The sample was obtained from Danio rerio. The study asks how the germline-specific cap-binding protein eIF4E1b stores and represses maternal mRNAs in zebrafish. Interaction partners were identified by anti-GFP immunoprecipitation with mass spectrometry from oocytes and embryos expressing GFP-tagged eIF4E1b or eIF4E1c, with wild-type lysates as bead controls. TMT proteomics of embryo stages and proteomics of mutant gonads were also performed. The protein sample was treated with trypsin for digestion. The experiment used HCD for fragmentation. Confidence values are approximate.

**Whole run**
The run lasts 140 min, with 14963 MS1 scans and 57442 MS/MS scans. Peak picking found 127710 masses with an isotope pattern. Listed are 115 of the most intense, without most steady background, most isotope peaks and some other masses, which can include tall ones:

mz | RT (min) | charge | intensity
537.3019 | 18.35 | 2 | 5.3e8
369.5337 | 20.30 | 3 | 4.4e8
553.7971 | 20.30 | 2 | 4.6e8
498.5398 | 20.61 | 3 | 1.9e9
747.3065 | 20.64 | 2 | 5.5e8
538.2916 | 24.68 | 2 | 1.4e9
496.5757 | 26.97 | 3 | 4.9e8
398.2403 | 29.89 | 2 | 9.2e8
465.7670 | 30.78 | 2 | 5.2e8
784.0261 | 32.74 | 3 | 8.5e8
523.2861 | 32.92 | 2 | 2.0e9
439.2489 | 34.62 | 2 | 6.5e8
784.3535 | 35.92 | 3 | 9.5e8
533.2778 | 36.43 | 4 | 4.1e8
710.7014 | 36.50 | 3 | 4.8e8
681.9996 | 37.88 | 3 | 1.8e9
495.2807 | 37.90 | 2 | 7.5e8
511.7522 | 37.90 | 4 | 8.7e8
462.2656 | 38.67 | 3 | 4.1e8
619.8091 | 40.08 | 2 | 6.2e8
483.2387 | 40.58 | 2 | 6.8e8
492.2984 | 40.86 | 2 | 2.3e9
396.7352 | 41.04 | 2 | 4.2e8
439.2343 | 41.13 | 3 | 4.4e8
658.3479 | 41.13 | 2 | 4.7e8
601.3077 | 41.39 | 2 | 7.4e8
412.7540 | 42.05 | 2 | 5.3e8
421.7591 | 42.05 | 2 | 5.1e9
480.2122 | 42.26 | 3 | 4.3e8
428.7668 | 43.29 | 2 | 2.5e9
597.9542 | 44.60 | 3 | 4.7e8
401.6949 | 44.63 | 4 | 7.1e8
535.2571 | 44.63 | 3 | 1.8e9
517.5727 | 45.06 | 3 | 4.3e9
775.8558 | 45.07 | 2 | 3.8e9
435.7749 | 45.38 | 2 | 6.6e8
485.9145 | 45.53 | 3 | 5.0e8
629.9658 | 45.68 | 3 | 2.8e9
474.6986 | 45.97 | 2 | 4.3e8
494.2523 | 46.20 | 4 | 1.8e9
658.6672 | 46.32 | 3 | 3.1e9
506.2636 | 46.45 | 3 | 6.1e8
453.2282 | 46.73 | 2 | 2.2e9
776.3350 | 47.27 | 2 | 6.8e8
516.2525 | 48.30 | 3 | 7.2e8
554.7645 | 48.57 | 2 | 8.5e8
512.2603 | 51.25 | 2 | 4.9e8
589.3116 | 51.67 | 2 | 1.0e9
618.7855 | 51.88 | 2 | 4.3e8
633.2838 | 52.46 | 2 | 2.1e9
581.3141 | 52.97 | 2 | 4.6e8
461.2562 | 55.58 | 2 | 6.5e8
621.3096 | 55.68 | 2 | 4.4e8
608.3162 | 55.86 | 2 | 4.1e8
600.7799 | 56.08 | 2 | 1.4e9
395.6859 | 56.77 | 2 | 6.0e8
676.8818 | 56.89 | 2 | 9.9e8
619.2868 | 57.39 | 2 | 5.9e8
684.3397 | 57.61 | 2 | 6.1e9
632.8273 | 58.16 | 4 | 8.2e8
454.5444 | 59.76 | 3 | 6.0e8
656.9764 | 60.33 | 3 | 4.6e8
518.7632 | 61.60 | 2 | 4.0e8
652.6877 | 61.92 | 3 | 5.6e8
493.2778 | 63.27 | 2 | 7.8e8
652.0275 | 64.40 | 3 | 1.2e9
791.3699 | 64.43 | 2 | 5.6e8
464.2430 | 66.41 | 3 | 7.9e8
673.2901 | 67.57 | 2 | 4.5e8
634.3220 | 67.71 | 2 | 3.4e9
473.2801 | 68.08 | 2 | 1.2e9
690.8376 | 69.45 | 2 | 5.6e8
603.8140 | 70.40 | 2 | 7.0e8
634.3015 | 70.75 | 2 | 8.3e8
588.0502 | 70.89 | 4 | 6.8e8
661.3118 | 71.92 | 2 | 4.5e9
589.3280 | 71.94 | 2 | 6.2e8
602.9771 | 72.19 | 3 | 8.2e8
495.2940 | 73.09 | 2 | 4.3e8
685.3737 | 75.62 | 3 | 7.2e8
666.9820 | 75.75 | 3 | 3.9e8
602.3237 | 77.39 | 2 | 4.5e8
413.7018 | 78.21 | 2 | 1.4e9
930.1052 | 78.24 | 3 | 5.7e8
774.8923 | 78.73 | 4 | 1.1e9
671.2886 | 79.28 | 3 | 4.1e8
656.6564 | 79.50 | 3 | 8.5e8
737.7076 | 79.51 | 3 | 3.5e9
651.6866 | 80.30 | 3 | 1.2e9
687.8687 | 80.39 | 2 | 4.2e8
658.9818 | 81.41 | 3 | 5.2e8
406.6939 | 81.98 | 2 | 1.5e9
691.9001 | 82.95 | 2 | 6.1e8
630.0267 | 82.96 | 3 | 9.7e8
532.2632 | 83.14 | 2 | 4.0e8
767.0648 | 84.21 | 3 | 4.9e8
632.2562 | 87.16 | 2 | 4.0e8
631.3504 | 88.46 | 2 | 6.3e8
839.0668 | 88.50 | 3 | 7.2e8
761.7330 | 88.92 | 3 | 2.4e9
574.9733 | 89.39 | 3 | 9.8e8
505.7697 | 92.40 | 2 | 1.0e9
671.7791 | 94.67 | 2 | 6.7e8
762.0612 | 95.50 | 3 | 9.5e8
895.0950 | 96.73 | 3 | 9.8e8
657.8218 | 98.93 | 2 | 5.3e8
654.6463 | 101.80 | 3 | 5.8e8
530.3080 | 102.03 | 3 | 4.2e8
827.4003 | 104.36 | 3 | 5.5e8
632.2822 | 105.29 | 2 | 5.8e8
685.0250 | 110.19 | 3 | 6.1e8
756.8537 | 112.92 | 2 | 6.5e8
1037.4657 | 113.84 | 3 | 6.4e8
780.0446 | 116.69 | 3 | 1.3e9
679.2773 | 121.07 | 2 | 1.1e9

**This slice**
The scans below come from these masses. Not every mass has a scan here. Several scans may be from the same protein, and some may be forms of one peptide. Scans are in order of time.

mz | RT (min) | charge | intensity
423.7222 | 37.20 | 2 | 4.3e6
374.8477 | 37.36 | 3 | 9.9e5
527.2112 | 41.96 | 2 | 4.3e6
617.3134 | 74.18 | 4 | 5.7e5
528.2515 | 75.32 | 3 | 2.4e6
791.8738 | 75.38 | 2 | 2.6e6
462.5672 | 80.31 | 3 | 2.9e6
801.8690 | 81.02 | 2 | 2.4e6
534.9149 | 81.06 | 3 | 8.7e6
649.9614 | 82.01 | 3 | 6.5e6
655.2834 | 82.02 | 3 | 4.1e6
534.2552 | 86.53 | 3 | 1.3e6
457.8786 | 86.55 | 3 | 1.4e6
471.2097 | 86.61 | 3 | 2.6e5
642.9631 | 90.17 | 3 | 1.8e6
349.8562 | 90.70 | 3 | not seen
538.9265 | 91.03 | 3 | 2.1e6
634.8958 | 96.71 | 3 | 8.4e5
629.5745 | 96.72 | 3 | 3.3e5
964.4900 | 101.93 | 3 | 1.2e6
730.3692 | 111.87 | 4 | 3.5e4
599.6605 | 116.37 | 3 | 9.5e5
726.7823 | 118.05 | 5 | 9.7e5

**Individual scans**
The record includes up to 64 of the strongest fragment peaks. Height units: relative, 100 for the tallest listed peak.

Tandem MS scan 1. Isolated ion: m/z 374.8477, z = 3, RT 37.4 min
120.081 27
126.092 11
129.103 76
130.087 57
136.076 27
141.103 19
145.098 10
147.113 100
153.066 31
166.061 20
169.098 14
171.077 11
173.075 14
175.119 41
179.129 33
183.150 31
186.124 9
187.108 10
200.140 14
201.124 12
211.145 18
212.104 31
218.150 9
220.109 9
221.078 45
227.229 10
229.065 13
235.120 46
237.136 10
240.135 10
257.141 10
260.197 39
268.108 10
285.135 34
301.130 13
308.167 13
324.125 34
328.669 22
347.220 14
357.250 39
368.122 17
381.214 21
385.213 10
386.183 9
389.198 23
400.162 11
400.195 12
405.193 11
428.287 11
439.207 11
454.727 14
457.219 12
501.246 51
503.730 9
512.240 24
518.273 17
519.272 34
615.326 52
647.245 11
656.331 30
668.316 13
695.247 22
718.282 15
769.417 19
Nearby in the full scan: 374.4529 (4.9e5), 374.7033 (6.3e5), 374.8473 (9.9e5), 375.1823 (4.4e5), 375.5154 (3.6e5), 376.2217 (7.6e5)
Candidates, best first:
1. DMVHD[Dehydrated]DAPLK, probability 0.35
2. DMVHDD[Dehydrated]APLK, probability 0.35
3. D[Dehydrated]MVHDDAPLK, probability 0.15
Source protein: a variant or close relative of Vitellogenin 1 (vtg1, Q1LWN2)
Assigned peaks (top candidate): 147.113 (y1), 260.197 (y2), 357.250 (y3), 179.129 (y3²⁺), 428.287 (y4), 389.198 (y7²⁺), 695.247 (b6), 129.103 (y1-H2O), 130.087 (y1-NH3), 229.065 (b2-H2O)

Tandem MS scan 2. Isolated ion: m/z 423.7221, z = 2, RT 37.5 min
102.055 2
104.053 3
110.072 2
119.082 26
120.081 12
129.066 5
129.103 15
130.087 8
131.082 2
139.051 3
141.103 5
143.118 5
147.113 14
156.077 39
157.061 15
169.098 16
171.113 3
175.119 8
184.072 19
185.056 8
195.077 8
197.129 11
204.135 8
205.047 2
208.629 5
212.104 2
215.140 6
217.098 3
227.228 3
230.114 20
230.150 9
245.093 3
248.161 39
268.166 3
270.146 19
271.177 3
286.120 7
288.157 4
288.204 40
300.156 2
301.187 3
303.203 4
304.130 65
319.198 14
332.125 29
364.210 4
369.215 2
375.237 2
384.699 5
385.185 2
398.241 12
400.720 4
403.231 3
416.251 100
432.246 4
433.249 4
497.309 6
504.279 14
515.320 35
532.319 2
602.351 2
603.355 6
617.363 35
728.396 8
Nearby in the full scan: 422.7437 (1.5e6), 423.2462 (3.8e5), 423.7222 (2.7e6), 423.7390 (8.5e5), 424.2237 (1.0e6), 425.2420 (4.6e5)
Candidates, best first:
1. DS[Dehydrated]FVPATK, probability 0.50
2. D[Dehydrated]SFVPATK, probability 0.40
Source protein: a variant or close relative of Vitellogenin 1 (vtg1, Q1LWN2)
Assigned peaks (top candidate): 147.113 (y1), 248.161 (y2), 319.198 (y3), 416.251 (y4), 208.629 (y4²⁺), 515.320 (y5), 185.056 (b2), 332.125 (b3), 129.103 (y1-H2O), 130.087 (y1-NH3), 230.150 (y2-H2O), 301.187 (y3-H2O), 398.241 (y4-H2O), 497.309 (y5-H2O), 157.061 (a2), 304.130 (a3), 141.103 (int(PA-CO)), 169.098 (int(PA)), 197.129 (int(VP)), 217.098 (int(S[Dehydrated]F)), 268.166 (int(VPA)), 270.146 (int(PAT)), 369.215 (int(VPAT)), 120.081 (immonium F)

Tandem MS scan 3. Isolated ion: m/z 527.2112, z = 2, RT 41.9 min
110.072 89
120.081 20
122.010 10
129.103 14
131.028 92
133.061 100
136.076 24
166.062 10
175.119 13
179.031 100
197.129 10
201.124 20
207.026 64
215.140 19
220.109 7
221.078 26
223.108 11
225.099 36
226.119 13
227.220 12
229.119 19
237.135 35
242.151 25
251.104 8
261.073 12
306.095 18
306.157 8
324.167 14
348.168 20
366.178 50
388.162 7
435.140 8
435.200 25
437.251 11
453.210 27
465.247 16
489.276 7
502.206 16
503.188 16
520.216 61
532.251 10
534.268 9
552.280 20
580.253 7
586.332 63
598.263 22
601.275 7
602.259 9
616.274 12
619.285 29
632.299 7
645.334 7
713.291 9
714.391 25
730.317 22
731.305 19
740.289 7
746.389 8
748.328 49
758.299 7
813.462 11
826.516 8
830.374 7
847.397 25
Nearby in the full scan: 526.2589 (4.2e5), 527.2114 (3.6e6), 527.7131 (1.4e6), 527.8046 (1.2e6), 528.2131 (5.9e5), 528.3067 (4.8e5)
Candidates, best first:
1. GC[+45.9877]VEVHSYN, probability 0.90
Source protein: a variant or close relative of Vitellogenin 1 (vtg1, Q1LWN2)
Assigned peaks: 133.061 (y1), 520.216 (y4), 619.285 (y5), 748.328 (y6), 847.397 (y7), 207.026 (b2), 306.095 (b3), 435.140 (b4), 758.299 (b7), 502.206 (y4-H2O), 503.188 (y4-NH3), 601.275 (y5-H2O), 602.259 (y5-NH3), 730.317 (y6-H2O), 731.305 (y6-NH3), 830.374 (y7-NH3), 740.289 (b7-H2O), 179.031 (a2), 201.124 (int(VE-CO)), 223.108 (int(SY-CO)), 225.099 (int(HS)), 229.119 (int(VE)), 237.135 (int(VH)), 251.104 (int(SY)), 306.157 (int(VHS-H2O)), 324.167 (int(VHS)), 348.168 (int(EVH-H2O)), 366.178 (int(EVH)), 388.162 (int(HSY)), 453.210 (int(EVHS)), 465.247 (int(VEVH)), 110.072 (immonium H), 136.076 (immonium Y)

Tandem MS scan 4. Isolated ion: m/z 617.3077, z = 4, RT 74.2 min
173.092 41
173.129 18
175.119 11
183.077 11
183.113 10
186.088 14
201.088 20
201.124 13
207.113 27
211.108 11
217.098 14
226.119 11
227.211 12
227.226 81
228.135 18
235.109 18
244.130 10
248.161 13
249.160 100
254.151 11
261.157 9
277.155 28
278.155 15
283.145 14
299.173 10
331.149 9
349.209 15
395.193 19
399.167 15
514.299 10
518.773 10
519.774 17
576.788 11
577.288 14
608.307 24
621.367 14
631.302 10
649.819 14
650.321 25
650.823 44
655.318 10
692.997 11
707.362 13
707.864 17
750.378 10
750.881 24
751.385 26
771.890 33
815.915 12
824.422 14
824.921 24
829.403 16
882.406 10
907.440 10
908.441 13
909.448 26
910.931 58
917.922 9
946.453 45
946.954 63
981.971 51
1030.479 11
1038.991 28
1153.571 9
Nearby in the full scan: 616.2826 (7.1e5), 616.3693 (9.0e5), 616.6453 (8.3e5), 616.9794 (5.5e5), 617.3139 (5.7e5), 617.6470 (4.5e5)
Candidates, best first:
1. YILNAAYDTGFRFERATNSEK, probability 0.90
Source protein: a variant or close relative of Vitellogenin 1 (vtg1, Q1LWN2)
Assigned peaks: 771.890 (y13²⁺), 829.403 (y14²⁺), 910.931 (y15²⁺), 946.453 (y16²⁺), 631.302 (y16³⁺), 981.971 (y17²⁺), 1038.991 (y18²⁺), 692.997 (y18³⁺), 277.155 (b2), 909.448 (b15²⁺), 173.092 (y3-H2O²⁺), 1030.479 (y18-NH3²⁺), 249.160 (a2), 299.173 (int(LNA)), 946.954 (y16²⁺ 13C)

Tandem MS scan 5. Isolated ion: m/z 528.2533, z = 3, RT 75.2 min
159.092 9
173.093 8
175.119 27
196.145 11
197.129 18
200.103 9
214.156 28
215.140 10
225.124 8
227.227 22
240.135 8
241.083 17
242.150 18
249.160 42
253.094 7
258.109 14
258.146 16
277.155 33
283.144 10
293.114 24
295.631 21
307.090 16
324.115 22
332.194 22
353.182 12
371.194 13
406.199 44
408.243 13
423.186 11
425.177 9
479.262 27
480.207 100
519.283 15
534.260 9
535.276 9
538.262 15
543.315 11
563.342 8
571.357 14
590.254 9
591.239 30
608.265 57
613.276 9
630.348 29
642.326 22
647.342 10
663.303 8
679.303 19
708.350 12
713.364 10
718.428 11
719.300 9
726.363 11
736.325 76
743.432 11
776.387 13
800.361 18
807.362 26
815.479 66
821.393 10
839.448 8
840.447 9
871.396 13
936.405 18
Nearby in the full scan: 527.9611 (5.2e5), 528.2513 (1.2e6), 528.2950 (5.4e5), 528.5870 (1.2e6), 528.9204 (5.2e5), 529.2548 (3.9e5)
Candidates, best first:
1. IYELQEAGAQGVC[+45.9877]R, probability 0.90
Source protein: a variant or close relative of Vitellogenin 1 (vtg1, Q1LWN2)
Assigned peaks: 175.119 (y1), 324.115 (y2), 423.186 (y3), 480.207 (y4), 608.265 (y5), 679.303 (y6), 736.325 (y7), 807.362 (y8), 936.405 (y9), 277.155 (b2), 406.199 (b3), 519.283 (b4), 647.342 (b5), 776.387 (b6), 307.090 (y2-NH3), 591.239 (y5-NH3), 719.300 (y7-NH3), 249.160 (a2), 200.103 (int(AQ)), 214.156 (int(LQ-CO)), 242.150 (int(LQ)), 258.109 (int(QE)), 293.114 (int(YE)), 353.182 (int(ELQ-H2O)), 371.194 (int(ELQ)), 534.260 (int(YELQ))

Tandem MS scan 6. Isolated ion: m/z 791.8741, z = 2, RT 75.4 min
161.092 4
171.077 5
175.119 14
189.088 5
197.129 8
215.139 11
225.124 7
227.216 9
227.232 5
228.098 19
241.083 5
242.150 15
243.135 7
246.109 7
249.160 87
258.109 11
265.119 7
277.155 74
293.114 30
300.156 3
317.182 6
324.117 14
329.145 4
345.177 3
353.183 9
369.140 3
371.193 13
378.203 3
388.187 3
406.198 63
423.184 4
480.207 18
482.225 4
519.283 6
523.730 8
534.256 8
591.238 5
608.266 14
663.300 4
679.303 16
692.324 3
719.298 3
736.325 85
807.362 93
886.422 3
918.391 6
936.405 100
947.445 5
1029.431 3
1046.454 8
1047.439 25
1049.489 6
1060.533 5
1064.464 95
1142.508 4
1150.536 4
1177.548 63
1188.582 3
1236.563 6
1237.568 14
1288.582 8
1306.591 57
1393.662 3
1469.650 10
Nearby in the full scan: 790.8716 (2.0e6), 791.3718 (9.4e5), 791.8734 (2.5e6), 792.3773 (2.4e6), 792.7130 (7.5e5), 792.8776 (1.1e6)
The same neutral mass as scan 5, at another charge and at about the same time. Recurring here: that scan's y2, y3, y4, y5, y6, y7, y8 and y9.
Candidates, best first:
1. IYELQEAGAQGVC[+45.9877]R, probability 0.90
Source protein: a variant or close relative of Vitellogenin 1 (vtg1, Q1LWN2)
Assigned peaks: 175.119 (y1), 324.117 (y2), 423.184 (y3), 480.207 (y4), 608.266 (y5), 679.303 (y6), 736.325 (y7), 807.362 (y8), 936.405 (y9), 1064.464 (y10), 1177.548 (y11), 1306.591 (y12), 1469.650 (y13), 277.155 (b2), 406.198 (b3), 519.283 (b4), 591.238 (y5-NH3), 719.298 (y7-NH3), 918.391 (y9-H2O), 1046.454 (y10-H2O), 1047.439 (y10-NH3), 523.730 (y10-H2O²⁺), 1288.582 (y12-H2O), 388.187 (b3-H2O), 249.160 (a2), 378.203 (a3), 215.139 (int(EL-CO)), 225.124 (int(EL-H2O)), 242.150 (int(LQ)), 243.135 (int(EL)), 258.109 (int(QE)), 265.119 (int(YE-CO)), 293.114 (int(YE)), 329.145 (int(QEA)), 353.183 (int(ELQ-H2O)), 371.193 (int(ELQ)), 534.256 (int(YELQ))

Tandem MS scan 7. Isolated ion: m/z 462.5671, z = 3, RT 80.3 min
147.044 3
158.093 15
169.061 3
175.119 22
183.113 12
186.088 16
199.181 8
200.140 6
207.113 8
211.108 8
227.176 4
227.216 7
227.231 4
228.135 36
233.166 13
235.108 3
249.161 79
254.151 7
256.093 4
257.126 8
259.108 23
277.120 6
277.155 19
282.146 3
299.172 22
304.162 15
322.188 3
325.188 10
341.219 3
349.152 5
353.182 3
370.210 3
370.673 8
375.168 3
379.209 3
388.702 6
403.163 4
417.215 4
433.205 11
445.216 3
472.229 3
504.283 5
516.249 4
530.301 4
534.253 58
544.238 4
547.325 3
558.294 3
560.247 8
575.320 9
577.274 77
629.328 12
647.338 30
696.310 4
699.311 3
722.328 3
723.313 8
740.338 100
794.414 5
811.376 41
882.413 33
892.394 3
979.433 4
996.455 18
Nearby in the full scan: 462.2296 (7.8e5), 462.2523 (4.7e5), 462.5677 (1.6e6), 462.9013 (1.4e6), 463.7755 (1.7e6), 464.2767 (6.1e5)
Candidates, best first:
1. YILNAAYDT[Dehydrated]GFR, probability 0.80
2. YILNAAYD[Dehydrated]TGFR, probability 0.10
Source protein: a variant or close relative of Vitellogenin 1 (vtg1, Q1LWN2)
Assigned peaks (top candidate): 175.119 (y1), 322.188 (y2), 379.209 (y3), 577.274 (y5), 740.338 (y6), 370.673 (y6²⁺), 811.376 (y7), 882.413 (y8), 996.455 (y9), 277.155 (b2), 504.283 (b4), 575.320 (b5), 158.093 (y1-NH3), 445.216 (y4-NH3), 560.247 (y5-NH3), 722.328 (y6-H2O), 723.313 (y6-NH3), 979.433 (y9-NH3), 558.294 (b5-NH3), 629.328 (b6-NH3), 249.161 (a2), 547.325 (a5), 186.088 (int(NA)), 199.181 (int(IL-CO)), 200.140 (int(LN-CO)), 207.113 (int(AY-CO)), 227.176 (int(IL)), 228.135 (int(LN)), 235.108 (int(AY)), 256.093 (int(DT[Dehydrated]G)), 257.126 (int(NAA)), 299.172 (int(LNA)), 341.219 (int(ILN)), 370.210 (int(LNAA)), 403.163 (int(DT[Dehydrated]GF))

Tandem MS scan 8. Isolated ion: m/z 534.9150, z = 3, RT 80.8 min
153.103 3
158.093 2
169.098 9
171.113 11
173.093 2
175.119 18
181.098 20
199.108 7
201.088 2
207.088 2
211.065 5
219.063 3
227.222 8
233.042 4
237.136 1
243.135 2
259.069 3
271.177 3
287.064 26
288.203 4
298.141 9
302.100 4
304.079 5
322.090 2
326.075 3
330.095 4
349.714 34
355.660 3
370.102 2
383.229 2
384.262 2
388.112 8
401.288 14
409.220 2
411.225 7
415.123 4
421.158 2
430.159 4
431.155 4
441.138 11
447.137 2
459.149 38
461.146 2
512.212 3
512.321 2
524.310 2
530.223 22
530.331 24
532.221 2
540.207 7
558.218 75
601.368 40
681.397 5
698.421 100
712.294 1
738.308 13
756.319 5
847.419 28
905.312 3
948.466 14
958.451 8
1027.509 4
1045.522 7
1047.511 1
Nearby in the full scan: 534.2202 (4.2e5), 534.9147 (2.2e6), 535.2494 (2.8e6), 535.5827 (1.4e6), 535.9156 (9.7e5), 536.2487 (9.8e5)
Candidates, best first:
1. HC[+45.9877]TAVPTC[+45.9877]PAELLR, probability 0.90
Source protein: a variant or close relative of Vitellogenin 1 (vtg1, Q1LWN2)
Assigned peaks: 175.119 (y1), 288.203 (y2), 401.288 (y3), 530.331 (y4), 601.368 (y5), 698.421 (y6), 349.714 (y6²⁺), 847.419 (y7), 948.466 (y8), 1045.522 (y9), 287.064 (b2), 388.112 (b3), 459.149 (b4), 558.218 (b5), 756.319 (b7), 905.312 (b8), 158.093 (y1-NH3), 271.177 (y2-NH3), 384.262 (y3-NH3), 512.321 (y4-H2O), 681.397 (y6-NH3), 1027.509 (y9-H2O), 370.102 (b3-H2O), 441.138 (b4-H2O), 540.207 (b5-H2O), 738.308 (b7-H2O), 259.069 (a2), 431.155 (a4), 530.223 (a5), 169.098 (int(PA)), 171.113 (int(AV)), 173.093 (int(TA)), 181.098 (int(PT-H2O)), 199.108 (int(PT)), 201.088 (int(AE)), 243.135 (int(EL)), 298.141 (int(PAE)), 304.079 (int(C[+45.9877]TA-H2O)), 322.090 (int(C[+45.9877]TA)), 411.225 (int(PAEL)), 421.158 (int(C[+45.9877]TAV)), 447.137 (int(C[+45.9877]PAE)), 524.310 (int(PAELL))

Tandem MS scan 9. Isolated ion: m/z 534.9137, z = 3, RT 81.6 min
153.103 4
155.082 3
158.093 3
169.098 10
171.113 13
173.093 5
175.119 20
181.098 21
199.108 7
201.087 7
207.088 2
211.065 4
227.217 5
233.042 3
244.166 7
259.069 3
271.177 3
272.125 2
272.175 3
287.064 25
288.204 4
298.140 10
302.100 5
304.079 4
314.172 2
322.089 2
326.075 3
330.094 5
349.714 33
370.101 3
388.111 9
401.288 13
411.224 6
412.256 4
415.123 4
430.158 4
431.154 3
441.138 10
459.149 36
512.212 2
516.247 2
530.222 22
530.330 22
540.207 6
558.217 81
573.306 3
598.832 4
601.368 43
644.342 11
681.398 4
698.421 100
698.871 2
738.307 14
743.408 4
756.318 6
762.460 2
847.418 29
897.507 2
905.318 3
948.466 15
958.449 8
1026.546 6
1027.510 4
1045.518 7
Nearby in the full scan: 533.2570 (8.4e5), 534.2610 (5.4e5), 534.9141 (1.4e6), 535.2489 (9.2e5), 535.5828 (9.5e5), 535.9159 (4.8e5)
The same precursor as scan 8. Shared peaks include scan 8's y3, y4, y5, y6, y6²⁺, y7, y8 and y9.
Candidates, best first:
1. HC[+45.9877]TAVPTC[+45.9877]PAELLR, probability 0.90
Source protein: a variant or close relative of Vitellogenin 1 (vtg1, Q1LWN2)
Assigned peaks: 175.119 (y1), 288.204 (y2), 401.288 (y3), 530.330 (y4), 601.368 (y5), 698.421 (y6), 349.714 (y6²⁺), 847.418 (y7), 948.466 (y8), 1045.518 (y9), 287.064 (b2), 388.111 (b3), 459.149 (b4), 558.217 (b5), 756.318 (b7), 905.318 (b8), 158.093 (y1-NH3), 271.177 (y2-NH3), 681.398 (y6-NH3), 1027.510 (y9-H2O), 370.101 (b3-H2O), 441.138 (b4-H2O), 540.207 (b5-H2O), 738.307 (b7-H2O), 259.069 (a2), 431.154 (a4), 530.222 (a5), 155.082 (int(TA-H2O)), 169.098 (int(PA)), 171.113 (int(AV)), 173.093 (int(TA)), 181.098 (int(PT-H2O)), 199.108 (int(PT)), 201.087 (int(AE)), 298.140 (int(PAE)), 304.079 (int(C[+45.9877]TA-H2O)), 314.172 (int(AEL)), 322.089 (int(C[+45.9877]TA)), 411.224 (int(PAEL))

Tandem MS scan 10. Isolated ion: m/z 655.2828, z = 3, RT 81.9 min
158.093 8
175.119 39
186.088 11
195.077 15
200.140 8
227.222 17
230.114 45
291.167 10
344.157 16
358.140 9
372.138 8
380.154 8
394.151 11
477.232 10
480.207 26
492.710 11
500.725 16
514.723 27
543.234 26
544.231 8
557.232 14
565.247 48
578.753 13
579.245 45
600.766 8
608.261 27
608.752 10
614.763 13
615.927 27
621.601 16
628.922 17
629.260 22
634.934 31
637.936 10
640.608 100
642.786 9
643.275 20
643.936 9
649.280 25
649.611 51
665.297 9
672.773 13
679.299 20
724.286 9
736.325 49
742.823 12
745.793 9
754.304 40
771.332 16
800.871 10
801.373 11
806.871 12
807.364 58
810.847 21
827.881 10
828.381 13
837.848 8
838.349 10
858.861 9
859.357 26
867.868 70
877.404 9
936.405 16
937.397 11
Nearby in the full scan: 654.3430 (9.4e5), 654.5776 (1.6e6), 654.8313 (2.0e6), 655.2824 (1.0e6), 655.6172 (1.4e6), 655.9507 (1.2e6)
Candidates, best first:
1. TQNIYELQEAGAQGVC[Methylthio]R with a calcium ion in place of two protons (+37.947 Da) (unlocalised), probability 0.40
Source protein: a variant or close relative of Vitellogenin 1 (vtg1, Q1LWN2), if the peptide is right
Assigned peaks: 175.119 (y1), 480.207 (y4), 608.261 (y5), 679.299 (y6), 736.325 (y7), 807.364 (y8), 936.405 (y9), 672.773 (y12²⁺), 754.304 (y13²⁺), 810.847 (y14²⁺), 867.868 (y15²⁺), 621.601 (y16³⁺), 230.114 (b2), 344.157 (b3), 158.093 (y1-NH3), 745.793 (y13-NH3²⁺), 858.861 (y15-H2O²⁺), 859.357 (y15-NH3²⁺), 649.280 (parent-H2O³⁺), 649.611 (parent-NH3³⁺), 186.088 (int(QG)), 557.232 (int(IYE[+37.9469]L))

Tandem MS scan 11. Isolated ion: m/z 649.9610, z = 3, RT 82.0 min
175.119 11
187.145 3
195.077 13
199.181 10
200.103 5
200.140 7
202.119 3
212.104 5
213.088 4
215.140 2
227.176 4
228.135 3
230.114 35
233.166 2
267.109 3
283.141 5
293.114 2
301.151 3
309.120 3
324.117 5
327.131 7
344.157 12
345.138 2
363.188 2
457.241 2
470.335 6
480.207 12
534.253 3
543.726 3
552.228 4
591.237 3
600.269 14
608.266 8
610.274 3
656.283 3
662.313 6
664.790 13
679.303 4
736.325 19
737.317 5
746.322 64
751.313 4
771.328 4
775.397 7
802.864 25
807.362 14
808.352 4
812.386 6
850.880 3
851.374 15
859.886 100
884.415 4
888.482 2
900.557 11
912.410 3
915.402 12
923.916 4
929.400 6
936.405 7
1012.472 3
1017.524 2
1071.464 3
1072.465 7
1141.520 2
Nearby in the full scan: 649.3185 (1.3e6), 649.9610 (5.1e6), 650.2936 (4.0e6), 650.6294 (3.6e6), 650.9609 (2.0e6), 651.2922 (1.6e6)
Candidates, best first:
1. TQNIYELQEAGAQGVC[Methylthio]R with a sodium ion in place of a proton (+21.982 Da); the site is not settled, probability 0.40
Source protein: a variant or close relative of Vitellogenin 1 (vtg1, Q1LWN2), if the peptide is right
Assigned peaks: 175.119 (y1), 324.117 (y2), 480.207 (y4), 608.266 (y5), 679.303 (y6), 736.325 (y7), 807.362 (y8), 936.405 (y9), 664.790 (y12²⁺), 746.322 (y13²⁺), 802.864 (y14²⁺), 859.886 (y15²⁺), 923.916 (y16²⁺), 230.114 (b2), 344.157 (b3), 457.241 (b4), 771.328 (b6), 884.415 (b7), 1012.472 (b8), 1141.520 (b9), 591.237 (y5-NH3), 656.283 (y12-NH3²⁺), 737.317 (y13-H2O²⁺), 850.880 (y15-H2O²⁺), 851.374 (y15-NH3²⁺), 915.402 (y16-NH3²⁺), 212.104 (b2-H2O), 213.088 (b2-NH3), 327.131 (b3-NH3), 202.119 (a2), 200.103 (int(AQ)), 200.140 (int(NI-CO)), 228.135 (int(NI))

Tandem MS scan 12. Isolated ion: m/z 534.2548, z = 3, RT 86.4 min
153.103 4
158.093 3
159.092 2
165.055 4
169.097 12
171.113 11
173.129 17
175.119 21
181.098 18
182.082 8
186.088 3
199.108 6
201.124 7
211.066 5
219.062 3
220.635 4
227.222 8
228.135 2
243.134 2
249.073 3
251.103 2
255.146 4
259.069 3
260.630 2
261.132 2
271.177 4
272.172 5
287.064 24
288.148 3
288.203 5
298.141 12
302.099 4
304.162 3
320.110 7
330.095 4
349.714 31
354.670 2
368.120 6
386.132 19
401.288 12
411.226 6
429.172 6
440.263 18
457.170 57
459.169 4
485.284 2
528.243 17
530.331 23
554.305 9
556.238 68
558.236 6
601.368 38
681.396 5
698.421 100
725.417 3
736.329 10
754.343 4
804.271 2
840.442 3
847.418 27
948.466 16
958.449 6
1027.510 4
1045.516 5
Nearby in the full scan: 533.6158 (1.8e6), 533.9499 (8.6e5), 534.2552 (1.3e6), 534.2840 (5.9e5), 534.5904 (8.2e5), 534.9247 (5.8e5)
Candidates, best first:
1. HC[+45.9877]VAVPTC[+45.9877]PAELLR, probability 0.90
Source protein: a variant or close relative of Vitellogenin 1 (vtg1, Q1LWN2)
Assigned peaks: 175.119 (y1), 288.203 (y2), 401.288 (y3), 530.331 (y4), 601.368 (y5), 698.421 (y6), 349.714 (y6²⁺), 847.418 (y7), 948.466 (y8), 1045.516 (y9), 287.064 (b2), 386.132 (b3), 457.170 (b4), 556.238 (b5), 754.343 (b7), 158.093 (y1-NH3), 271.177 (y2-NH3), 681.396 (y6-NH3), 1027.510 (y9-H2O), 368.120 (b3-H2O), 736.329 (b7-H2O), 259.069 (a2), 429.172 (a4), 528.243 (a5), 169.097 (int(PA)), 171.113 (int(VA)), 181.098 (int(PT-H2O)), 199.108 (int(PT)), 243.134 (int(EL)), 249.073 (int(C[+45.9877]V)), 298.141 (int(PAE)), 320.110 (int(C[+45.9877]VA)), 411.226 (int(PAEL))

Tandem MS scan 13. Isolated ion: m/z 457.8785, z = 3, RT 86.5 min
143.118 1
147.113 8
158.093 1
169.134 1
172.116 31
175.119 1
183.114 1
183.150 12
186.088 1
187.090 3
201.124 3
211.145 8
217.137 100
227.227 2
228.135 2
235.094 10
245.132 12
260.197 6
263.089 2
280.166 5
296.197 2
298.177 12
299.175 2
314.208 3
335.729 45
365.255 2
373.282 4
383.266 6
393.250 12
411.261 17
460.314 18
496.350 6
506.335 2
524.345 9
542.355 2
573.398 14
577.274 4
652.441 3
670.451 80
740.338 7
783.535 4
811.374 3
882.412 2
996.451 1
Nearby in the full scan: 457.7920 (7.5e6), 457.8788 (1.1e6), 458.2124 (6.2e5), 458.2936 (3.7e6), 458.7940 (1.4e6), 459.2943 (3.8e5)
Candidates, best first:
1. C[+45.9877]ILNAAYDT[-18.0106]GFR, probability 0.25
2. C[+45.9877]ILNAAYD[-18.0106]TGFR, probability 0.15
Source protein: a variant or close relative of Vitellogenin 1 (vtg1, Q1LWN2), if the peptide is right
Assigned peaks (top candidate): 175.119 (y1), 577.274 (y5), 740.338 (y6), 811.374 (y7), 882.412 (y8), 996.451 (y9), 263.089 (b2), 158.093 (y1-NH3), 235.094 (a2)

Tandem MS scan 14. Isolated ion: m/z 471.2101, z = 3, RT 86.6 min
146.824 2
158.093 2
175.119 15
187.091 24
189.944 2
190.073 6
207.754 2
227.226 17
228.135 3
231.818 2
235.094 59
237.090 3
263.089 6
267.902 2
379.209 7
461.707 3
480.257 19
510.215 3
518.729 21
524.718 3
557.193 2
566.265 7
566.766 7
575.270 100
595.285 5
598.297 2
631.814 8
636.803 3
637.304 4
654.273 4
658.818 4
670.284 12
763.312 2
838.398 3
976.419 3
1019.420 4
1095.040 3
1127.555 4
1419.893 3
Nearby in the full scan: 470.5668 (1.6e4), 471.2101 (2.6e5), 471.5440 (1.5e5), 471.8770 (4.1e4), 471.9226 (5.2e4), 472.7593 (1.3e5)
Candidates, best first: none found

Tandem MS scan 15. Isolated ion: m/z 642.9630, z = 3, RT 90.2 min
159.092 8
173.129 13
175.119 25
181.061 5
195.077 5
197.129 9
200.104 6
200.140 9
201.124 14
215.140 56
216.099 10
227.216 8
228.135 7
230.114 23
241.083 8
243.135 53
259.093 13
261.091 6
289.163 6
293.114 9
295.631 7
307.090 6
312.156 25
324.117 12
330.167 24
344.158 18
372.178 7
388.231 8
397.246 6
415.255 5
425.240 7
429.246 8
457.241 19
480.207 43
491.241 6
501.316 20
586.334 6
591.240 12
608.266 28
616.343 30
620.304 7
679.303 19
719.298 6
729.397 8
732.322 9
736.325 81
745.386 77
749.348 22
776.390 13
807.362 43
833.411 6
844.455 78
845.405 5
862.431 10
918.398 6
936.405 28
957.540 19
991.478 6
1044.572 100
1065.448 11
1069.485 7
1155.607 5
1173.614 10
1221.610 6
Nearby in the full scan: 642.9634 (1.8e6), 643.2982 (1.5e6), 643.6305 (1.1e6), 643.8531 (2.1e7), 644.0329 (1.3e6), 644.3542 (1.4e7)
Relative to scan 5, this peptide measures about 344.13 Da heavier. Recurring here: that scan's y1, y2, y4, y5, y6, y7, y8 and y9. Moved by the same mass: that scan's b5 to 991.478 (b8 here).
Candidates, best first:
1. TQNIYELQ[+0.9840]EAGAQGVC[+45.9877]R, probability 0.90
Source protein: a variant or close relative of Vitellogenin 1 (vtg1, Q1LWN2)
Assigned peaks: 175.119 (y1), 324.117 (y2), 480.207 (y4), 608.266 (y5), 679.303 (y6), 736.325 (y7), 807.362 (y8), 936.405 (y9), 1065.448 (y10), 230.114 (b2), 344.158 (b3), 457.241 (b4), 620.304 (b5), 749.348 (b6), 862.431 (b7), 991.478 (b8), 307.090 (y2-NH3), 591.240 (y5-NH3), 719.298 (y7-NH3), 918.398 (y9-H2O), 732.322 (b6-NH3), 845.405 (b7-NH3), 429.246 (a4), 200.104 (int(AGA)), 372.178 (int(ELQ[+0.9840]))

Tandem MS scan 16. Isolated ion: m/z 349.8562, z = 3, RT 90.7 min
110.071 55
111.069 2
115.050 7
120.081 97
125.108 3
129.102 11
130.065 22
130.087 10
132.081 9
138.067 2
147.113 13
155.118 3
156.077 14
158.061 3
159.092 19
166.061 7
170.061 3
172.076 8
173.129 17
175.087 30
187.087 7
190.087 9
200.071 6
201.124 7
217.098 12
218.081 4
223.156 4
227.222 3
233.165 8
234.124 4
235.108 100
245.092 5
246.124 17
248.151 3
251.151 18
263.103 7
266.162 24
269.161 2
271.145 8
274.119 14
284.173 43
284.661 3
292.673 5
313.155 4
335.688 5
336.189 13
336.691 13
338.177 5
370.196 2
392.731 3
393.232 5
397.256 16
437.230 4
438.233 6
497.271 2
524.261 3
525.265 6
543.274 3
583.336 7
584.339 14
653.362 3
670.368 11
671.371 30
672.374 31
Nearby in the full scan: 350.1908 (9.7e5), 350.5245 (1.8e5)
Candidates, best first:
1. DFLSWIHK isolated at M+2, probability 0.99
Source protein: a variant or close relative of Vitellogenin 1 (vtg1, Q1LWN2)
Assigned peaks: 147.113 (y1), 284.173 (y2), 397.256 (y3), 583.336 (y4), 670.368 (y5), 335.688 (y5²⁺), 263.103 (b2), 129.102 (y1-H2O), 130.087 (y1-NH3), 266.162 (y2-H2O), 245.092 (b2-H2O), 235.108 (a2), 173.129 (int(LS-CO)), 201.124 (int(LS)), 223.156 (int(IH-CO)), 246.124 (int(SW-CO)), 251.151 (int(IH)), 274.119 (int(SW)), 437.230 (int(WIH)), 524.261 (int(SWIH)), 110.071 (immonium H), 120.081 (immonium F), 159.092 (immonium W), 336.189 (y5²⁺ 13C), 336.691 (y5²⁺ 13C2), 525.265 (int(SWIH) 13C), 584.339 (y4 13C), 671.371 (y5 13C), 672.374 (y5 13C2)

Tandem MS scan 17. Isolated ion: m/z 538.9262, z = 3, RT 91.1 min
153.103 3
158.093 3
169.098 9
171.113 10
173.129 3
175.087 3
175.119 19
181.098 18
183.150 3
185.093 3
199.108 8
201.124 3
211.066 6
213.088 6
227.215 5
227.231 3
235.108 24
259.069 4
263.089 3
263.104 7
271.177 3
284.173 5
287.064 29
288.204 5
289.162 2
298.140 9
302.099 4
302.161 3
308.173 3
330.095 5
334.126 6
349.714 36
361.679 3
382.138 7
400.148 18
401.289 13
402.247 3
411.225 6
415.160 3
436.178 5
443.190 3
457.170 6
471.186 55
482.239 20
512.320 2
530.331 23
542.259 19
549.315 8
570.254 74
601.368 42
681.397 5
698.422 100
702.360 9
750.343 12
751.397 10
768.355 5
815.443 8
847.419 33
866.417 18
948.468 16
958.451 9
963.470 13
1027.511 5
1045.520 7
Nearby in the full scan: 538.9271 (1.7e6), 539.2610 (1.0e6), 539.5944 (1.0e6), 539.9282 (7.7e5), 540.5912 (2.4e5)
Candidates, best first:
1. HC[+45.9877]IAVPTC[+45.9877]PAELLR, probability 0.90
Source protein: a variant or close relative of Vitellogenin 1 (vtg1, Q1LWN2)
Assigned peaks: 175.119 (y1), 288.204 (y2), 401.289 (y3), 530.331 (y4), 601.368 (y5), 698.422 (y6), 349.714 (y6²⁺), 847.419 (y7), 948.468 (y8), 1045.520 (y9), 287.064 (b2), 400.148 (b3), 471.186 (b4), 570.254 (b5), 768.355 (b7), 158.093 (y1-NH3), 271.177 (y2-NH3), 512.320 (y4-H2O), 681.397 (y6-NH3), 1027.511 (y9-H2O), 382.138 (b3-H2O), 750.343 (b7-H2O), 259.069 (a2), 443.190 (a4), 542.259 (a5), 169.098 (int(PA)), 171.113 (int(AV)), 181.098 (int(PT-H2O)), 199.108 (int(PT)), 263.089 (int(C[+45.9877]I)), 298.140 (int(PAE)), 334.126 (int(C[+45.9877]IA)), 411.225 (int(PAEL))

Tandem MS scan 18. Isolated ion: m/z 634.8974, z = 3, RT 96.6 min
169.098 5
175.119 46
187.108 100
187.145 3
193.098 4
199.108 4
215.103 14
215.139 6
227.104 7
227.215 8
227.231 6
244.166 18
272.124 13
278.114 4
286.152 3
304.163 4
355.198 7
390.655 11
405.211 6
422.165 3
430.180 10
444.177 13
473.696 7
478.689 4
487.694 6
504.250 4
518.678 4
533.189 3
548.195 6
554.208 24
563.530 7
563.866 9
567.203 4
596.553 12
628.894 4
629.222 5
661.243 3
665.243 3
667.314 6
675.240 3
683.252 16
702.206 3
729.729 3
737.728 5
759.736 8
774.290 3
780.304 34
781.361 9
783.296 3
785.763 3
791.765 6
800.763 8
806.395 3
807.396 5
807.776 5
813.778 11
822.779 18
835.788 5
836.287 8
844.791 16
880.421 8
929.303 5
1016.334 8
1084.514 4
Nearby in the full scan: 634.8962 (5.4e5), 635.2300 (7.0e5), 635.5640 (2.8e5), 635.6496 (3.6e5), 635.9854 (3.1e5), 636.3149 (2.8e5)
Candidates, best first:
1. DVGLAYTESC[Methylthio]PEC[Methylthio]TER plus a calcium ion in place of two protons (+37.947 Da), site not determined, probability 0.40
Source protein: a variant or close relative of Vitellogenin 1 (vtg1, Q1LWN2), if the peptide is right
Assigned peaks: 175.119 (y1), 304.163 (y2), 405.211 (y3), 554.208 (y4), 683.252 (y5), 780.304 (y6), 390.655 (y6²⁺), 929.303 (y7), 1016.334 (y8), 759.736 (y12²⁺), 844.791 (y14²⁺), 563.530 (y14³⁺), 596.553 (y15³⁺), 215.103 (b2), 272.124 (b3), 286.152 (y2-H2O), 665.243 (y5-H2O), 807.776 (y13-NH3²⁺), 835.788 (y14-H2O²⁺), 836.287 (y14-NH3²⁺), 187.108 (a2), 628.894 (parent-H2O³⁺), 629.222 (parent-NH3³⁺), 199.108 (int(PE-CO)), 227.104 (int(PE)), 563.866 (y14³⁺ 13C)

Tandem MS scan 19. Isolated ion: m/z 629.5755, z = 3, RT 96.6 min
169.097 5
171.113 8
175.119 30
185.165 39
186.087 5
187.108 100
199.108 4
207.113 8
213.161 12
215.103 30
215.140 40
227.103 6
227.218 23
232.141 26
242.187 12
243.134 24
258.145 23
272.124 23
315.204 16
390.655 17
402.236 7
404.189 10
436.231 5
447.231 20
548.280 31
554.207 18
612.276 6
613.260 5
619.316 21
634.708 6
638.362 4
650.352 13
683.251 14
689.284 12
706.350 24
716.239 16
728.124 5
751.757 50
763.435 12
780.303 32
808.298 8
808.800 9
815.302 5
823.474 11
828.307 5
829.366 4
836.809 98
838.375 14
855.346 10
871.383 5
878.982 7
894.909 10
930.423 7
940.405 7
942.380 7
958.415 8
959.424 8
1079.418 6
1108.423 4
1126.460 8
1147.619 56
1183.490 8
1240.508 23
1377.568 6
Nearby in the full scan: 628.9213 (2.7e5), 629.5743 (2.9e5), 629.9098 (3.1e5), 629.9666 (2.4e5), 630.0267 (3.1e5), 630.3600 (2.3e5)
Candidates, best first:
1. DVGLAYTESC[Methylthio]PEC[Methylthio]TER and a sodium ion in place of a proton (+21.982 Da), position not fixed by the fragments, probability 0.40
Source protein: a variant or close relative of Vitellogenin 1 (vtg1, Q1LWN2), if the peptide is right
Assigned peaks: 175.119 (y1), 554.207 (y4), 683.251 (y5), 780.303 (y6), 390.655 (y6²⁺), 634.708 (y10²⁺), 716.239 (y11²⁺), 751.757 (y12²⁺), 808.298 (y13²⁺), 836.809 (y14²⁺), 215.103 (b2), 272.124 (b3), 619.316 (b6), 871.383 (b8), 958.415 (b9), 940.405 (b9-H2O), 187.108 (a2), 930.423 (a9), 171.113 (int(GL)), 199.108 (int(PE-CO)), 227.103 (int(PE)), 808.800 (y13²⁺ 13C), 959.424 (b9 13C)

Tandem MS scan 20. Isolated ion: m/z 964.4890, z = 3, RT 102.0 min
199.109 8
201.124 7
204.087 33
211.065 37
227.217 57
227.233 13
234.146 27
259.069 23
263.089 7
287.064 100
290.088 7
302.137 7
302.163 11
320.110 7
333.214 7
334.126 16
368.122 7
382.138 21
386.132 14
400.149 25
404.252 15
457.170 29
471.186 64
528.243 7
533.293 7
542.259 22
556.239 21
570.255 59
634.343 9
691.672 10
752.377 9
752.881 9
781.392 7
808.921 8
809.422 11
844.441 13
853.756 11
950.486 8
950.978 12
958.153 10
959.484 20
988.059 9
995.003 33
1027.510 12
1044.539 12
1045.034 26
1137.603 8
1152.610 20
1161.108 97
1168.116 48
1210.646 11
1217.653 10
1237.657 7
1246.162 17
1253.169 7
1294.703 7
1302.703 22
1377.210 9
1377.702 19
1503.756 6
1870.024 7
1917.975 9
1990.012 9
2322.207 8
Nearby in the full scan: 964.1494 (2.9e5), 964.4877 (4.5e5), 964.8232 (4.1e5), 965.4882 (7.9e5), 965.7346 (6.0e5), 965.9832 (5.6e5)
Candidates, best first:
1. HC[+45.9877]IAVPTC[+45.9877]PAELLRPIHEIATEAVSK isolated at M+1, probability 0.90
Source protein: a variant or close relative of Vitellogenin 1 (vtg1, Q1LWN2)
Assigned peaks: 234.146 (y2), 333.214 (y3), 404.252 (y4), 533.293 (y5), 634.343 (y6), 1294.703 (y12), 1161.108 (y21²⁺), 1210.646 (y22²⁺), 1246.162 (y23²⁺), 1302.703 (y24²⁺), 1377.210 (y25²⁺), 287.064 (b2), 400.149 (b3), 471.186 (b4), 570.255 (b5), 1237.657 (y23-NH3²⁺), 382.138 (b3-H2O), 259.069 (a2), 542.259 (a5), 958.153 (parent-H2O³⁺), 199.109 (int(PT)), 263.089 (int(C[+45.9877]I)), 302.137 (int(ATE)), 334.126 (int(C[+45.9877]IA)), 1377.702 (y25²⁺ 13C)

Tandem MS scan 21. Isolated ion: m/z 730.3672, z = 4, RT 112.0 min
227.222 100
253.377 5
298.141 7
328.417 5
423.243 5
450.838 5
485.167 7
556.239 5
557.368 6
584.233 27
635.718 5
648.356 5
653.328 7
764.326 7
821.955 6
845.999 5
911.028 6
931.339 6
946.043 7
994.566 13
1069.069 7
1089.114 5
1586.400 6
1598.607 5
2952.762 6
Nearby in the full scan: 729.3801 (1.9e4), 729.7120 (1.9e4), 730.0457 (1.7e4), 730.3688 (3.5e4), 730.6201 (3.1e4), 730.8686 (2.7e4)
Candidates, best first:
1. [+26.0157]-HC[+45.9877]TAVPTC[+45.9877]PAELLRPIHEIATEAISK, probability 0.35
Source protein: a variant or close relative of Vitellogenin 1 (vtg1, Q1LWN2), if the peptide is right
Assigned peaks: 648.356 (y6), 845.999 (y15²⁺), 946.043 (y17²⁺), 994.566 (y18²⁺), 1069.069 (y19²⁺), 485.167 (b4), 584.233 (b5), 931.339 (b8), 653.328 (b17³⁺), 764.326 (b7-H2O), 556.239 (a5), 298.141 (int(PAE))

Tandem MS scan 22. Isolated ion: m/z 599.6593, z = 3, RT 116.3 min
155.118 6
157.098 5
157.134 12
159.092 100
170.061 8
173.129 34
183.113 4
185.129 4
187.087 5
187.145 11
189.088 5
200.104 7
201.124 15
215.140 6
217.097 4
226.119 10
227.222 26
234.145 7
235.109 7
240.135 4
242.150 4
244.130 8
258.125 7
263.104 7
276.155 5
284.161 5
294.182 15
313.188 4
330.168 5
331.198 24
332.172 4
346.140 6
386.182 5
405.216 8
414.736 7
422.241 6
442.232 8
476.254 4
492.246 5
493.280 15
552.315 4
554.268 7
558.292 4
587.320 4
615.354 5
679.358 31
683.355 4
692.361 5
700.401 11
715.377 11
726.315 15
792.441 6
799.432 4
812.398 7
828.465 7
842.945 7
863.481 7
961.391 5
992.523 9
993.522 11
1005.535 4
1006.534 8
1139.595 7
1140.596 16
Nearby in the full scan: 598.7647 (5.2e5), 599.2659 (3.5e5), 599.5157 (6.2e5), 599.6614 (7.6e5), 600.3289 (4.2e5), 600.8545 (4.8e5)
Candidates, best first:
1. LSTLDKFEAIWAQFK, probability 0.99
Source protein: a variant or close relative of Vitellogenin 1 (vtg1, Q1LWN2)
Assigned peaks: 294.182 (y2), 422.241 (y3), 493.280 (y4), 679.358 (y5), 792.441 (y6), 863.481 (y7), 992.523 (y8), 1139.595 (y9), 201.124 (b2), 1005.535 (b9), 405.216 (y3-NH3), 476.254 (y4-NH3), 183.113 (b2-H2O), 284.161 (b3-H2O), 173.129 (a2), 157.134 (int(AI-CO)), 185.129 (int(AI)), 187.145 (int(TL-CO)), 189.088 (int(ST)), 200.104 (int(AQ)), 215.140 (int(TL)), 244.130 (int(DK)), 258.125 (int(WA)), 330.168 (int(TLD)), 386.182 (int(WAQ)), 159.092 (immonium W)

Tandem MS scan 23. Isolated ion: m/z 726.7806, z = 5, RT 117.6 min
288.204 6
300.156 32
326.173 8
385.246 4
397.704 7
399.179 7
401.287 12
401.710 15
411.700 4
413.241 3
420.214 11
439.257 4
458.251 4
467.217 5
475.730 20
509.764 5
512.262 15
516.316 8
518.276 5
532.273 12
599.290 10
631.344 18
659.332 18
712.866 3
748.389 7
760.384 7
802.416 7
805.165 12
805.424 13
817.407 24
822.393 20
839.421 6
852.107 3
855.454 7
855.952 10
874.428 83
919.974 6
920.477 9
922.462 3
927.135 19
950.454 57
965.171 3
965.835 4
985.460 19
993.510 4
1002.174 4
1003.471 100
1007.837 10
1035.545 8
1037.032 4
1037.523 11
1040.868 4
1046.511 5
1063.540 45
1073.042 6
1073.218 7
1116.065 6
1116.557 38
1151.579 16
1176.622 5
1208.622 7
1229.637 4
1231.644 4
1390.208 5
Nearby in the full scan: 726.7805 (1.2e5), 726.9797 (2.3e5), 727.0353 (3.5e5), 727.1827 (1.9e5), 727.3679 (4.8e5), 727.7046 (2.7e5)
Candidates, best first:
1. VEALPVELPEHIASASFETLAVVRNIEDHSAER isolated at M+1, probability 0.90
Source protein: a variant or close relative of Vitellogenin 1 (vtg1, Q1LWN2)
Assigned peaks: 599.290 (y5), 712.866 (y12²⁺), 748.389 (y13²⁺), 855.454 (y15²⁺), 919.974 (y16²⁺), 993.510 (y17²⁺), 1037.032 (y18²⁺), 1116.065 (y20²⁺), 1151.579 (y21²⁺), 300.156 (b3), 413.241 (b4), 1063.540 (y19-H2O²⁺), 385.246 (a4), 855.952 (y15²⁺ 13C), 920.477 (y16²⁺ 13C), 1116.557 (y20²⁺ 13C)

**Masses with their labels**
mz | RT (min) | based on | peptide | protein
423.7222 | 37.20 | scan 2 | DS[Dehydrated]FVPATK (site uncertain) | a variant or close relative of vtg1
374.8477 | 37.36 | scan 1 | DMVHD[Dehydrated]DAPLK (site uncertain) | a variant or close relative of vtg1
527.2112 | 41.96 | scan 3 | GC[+45.9877]VEVHSYN | a variant or close relative of vtg1
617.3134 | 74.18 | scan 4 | YILNAAYDTGFRFERATNSEK | a variant or close relative of vtg1
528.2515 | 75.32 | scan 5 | IYELQEAGAQGVC[+45.9877]R | a variant or close relative of vtg1
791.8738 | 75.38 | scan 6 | IYELQEAGAQGVC[+45.9877]R | a variant or close relative of vtg1
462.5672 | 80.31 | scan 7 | YILNAAYDT[Dehydrated]GFR (site uncertain) | a variant or close relative of vtg1
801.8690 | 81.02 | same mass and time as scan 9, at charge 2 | HC[+45.9877]TAVPTC[+45.9877]PAELLR | a variant or close relative of vtg1
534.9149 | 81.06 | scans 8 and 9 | HC[+45.9877]TAVPTC[+45.9877]PAELLR | a variant or close relative of vtg1
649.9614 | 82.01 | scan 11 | TQNIYELQEAGAQGVC[Methylthio]R with a sodium ion in place of a proton (+21.982 Da) (unlocalised) (only a guess) | a variant or close relative of vtg1, if the peptide is right
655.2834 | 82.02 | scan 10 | TQNIYELQEAGAQGVC[Methylthio]R with a calcium ion in place of two protons (+37.947 Da) (unlocalised) (only a guess) | a variant or close relative of vtg1, if the peptide is right
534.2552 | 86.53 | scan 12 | HC[+45.9877]VAVPTC[+45.9877]PAELLR | a variant or close relative of vtg1
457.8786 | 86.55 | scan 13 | C[+45.9877]ILNAAYDT[-18.0106]GFR (only a guess) | a variant or close relative of vtg1, if the peptide is right
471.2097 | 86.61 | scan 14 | not assigned | -
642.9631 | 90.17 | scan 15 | TQNIYELQ[+0.9840]EAGAQGVC[+45.9877]R | a variant or close relative of vtg1
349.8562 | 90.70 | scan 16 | DFLSWIHK isolated at M+2 | a variant or close relative of vtg1
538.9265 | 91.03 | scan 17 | HC[+45.9877]IAVPTC[+45.9877]PAELLR | a variant or close relative of vtg1
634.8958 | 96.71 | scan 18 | DVGLAYTESC[Methylthio]PEC[Methylthio]TER with a calcium ion in place of two protons (+37.947 Da) (unlocalised) (only a guess) | a variant or close relative of vtg1, if the peptide is right
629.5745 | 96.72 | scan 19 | DVGLAYTESC[Methylthio]PEC[Methylthio]TER and a sodium ion in place of a proton (+21.982 Da), position not fixed by the fragments (only a guess) | a variant or close relative of vtg1, if the peptide is right
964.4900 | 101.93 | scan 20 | HC[+45.9877]IAVPTC[+45.9877]PAELLRPIHEIATEAVSK isolated at M+1 | a variant or close relative of vtg1
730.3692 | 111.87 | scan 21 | [+26.0157]-HC[+45.9877]TAVPTC[+45.9877]PAELLRPIHEIATEAISK (only a guess) | a variant or close relative of vtg1, if the peptide is right
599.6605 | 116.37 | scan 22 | LSTLDKFEAIWAQFK | a variant or close relative of vtg1
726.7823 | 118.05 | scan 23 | VEALPVELPEHIASASFETLAVVRNIEDHSAER isolated at M+1 | a variant or close relative of vtg1

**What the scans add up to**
- Scans 1, 2, 3, 4, 5, 6, 7, 8, 9, 12, 15, 16, 17, 20, 22 and 23: 14 peptides of Vitellogenin 1 (vtg1, Q1LWN2) or of its close relatives. Scans 10, 11, 13, 18, 19 and 21 may belong here too.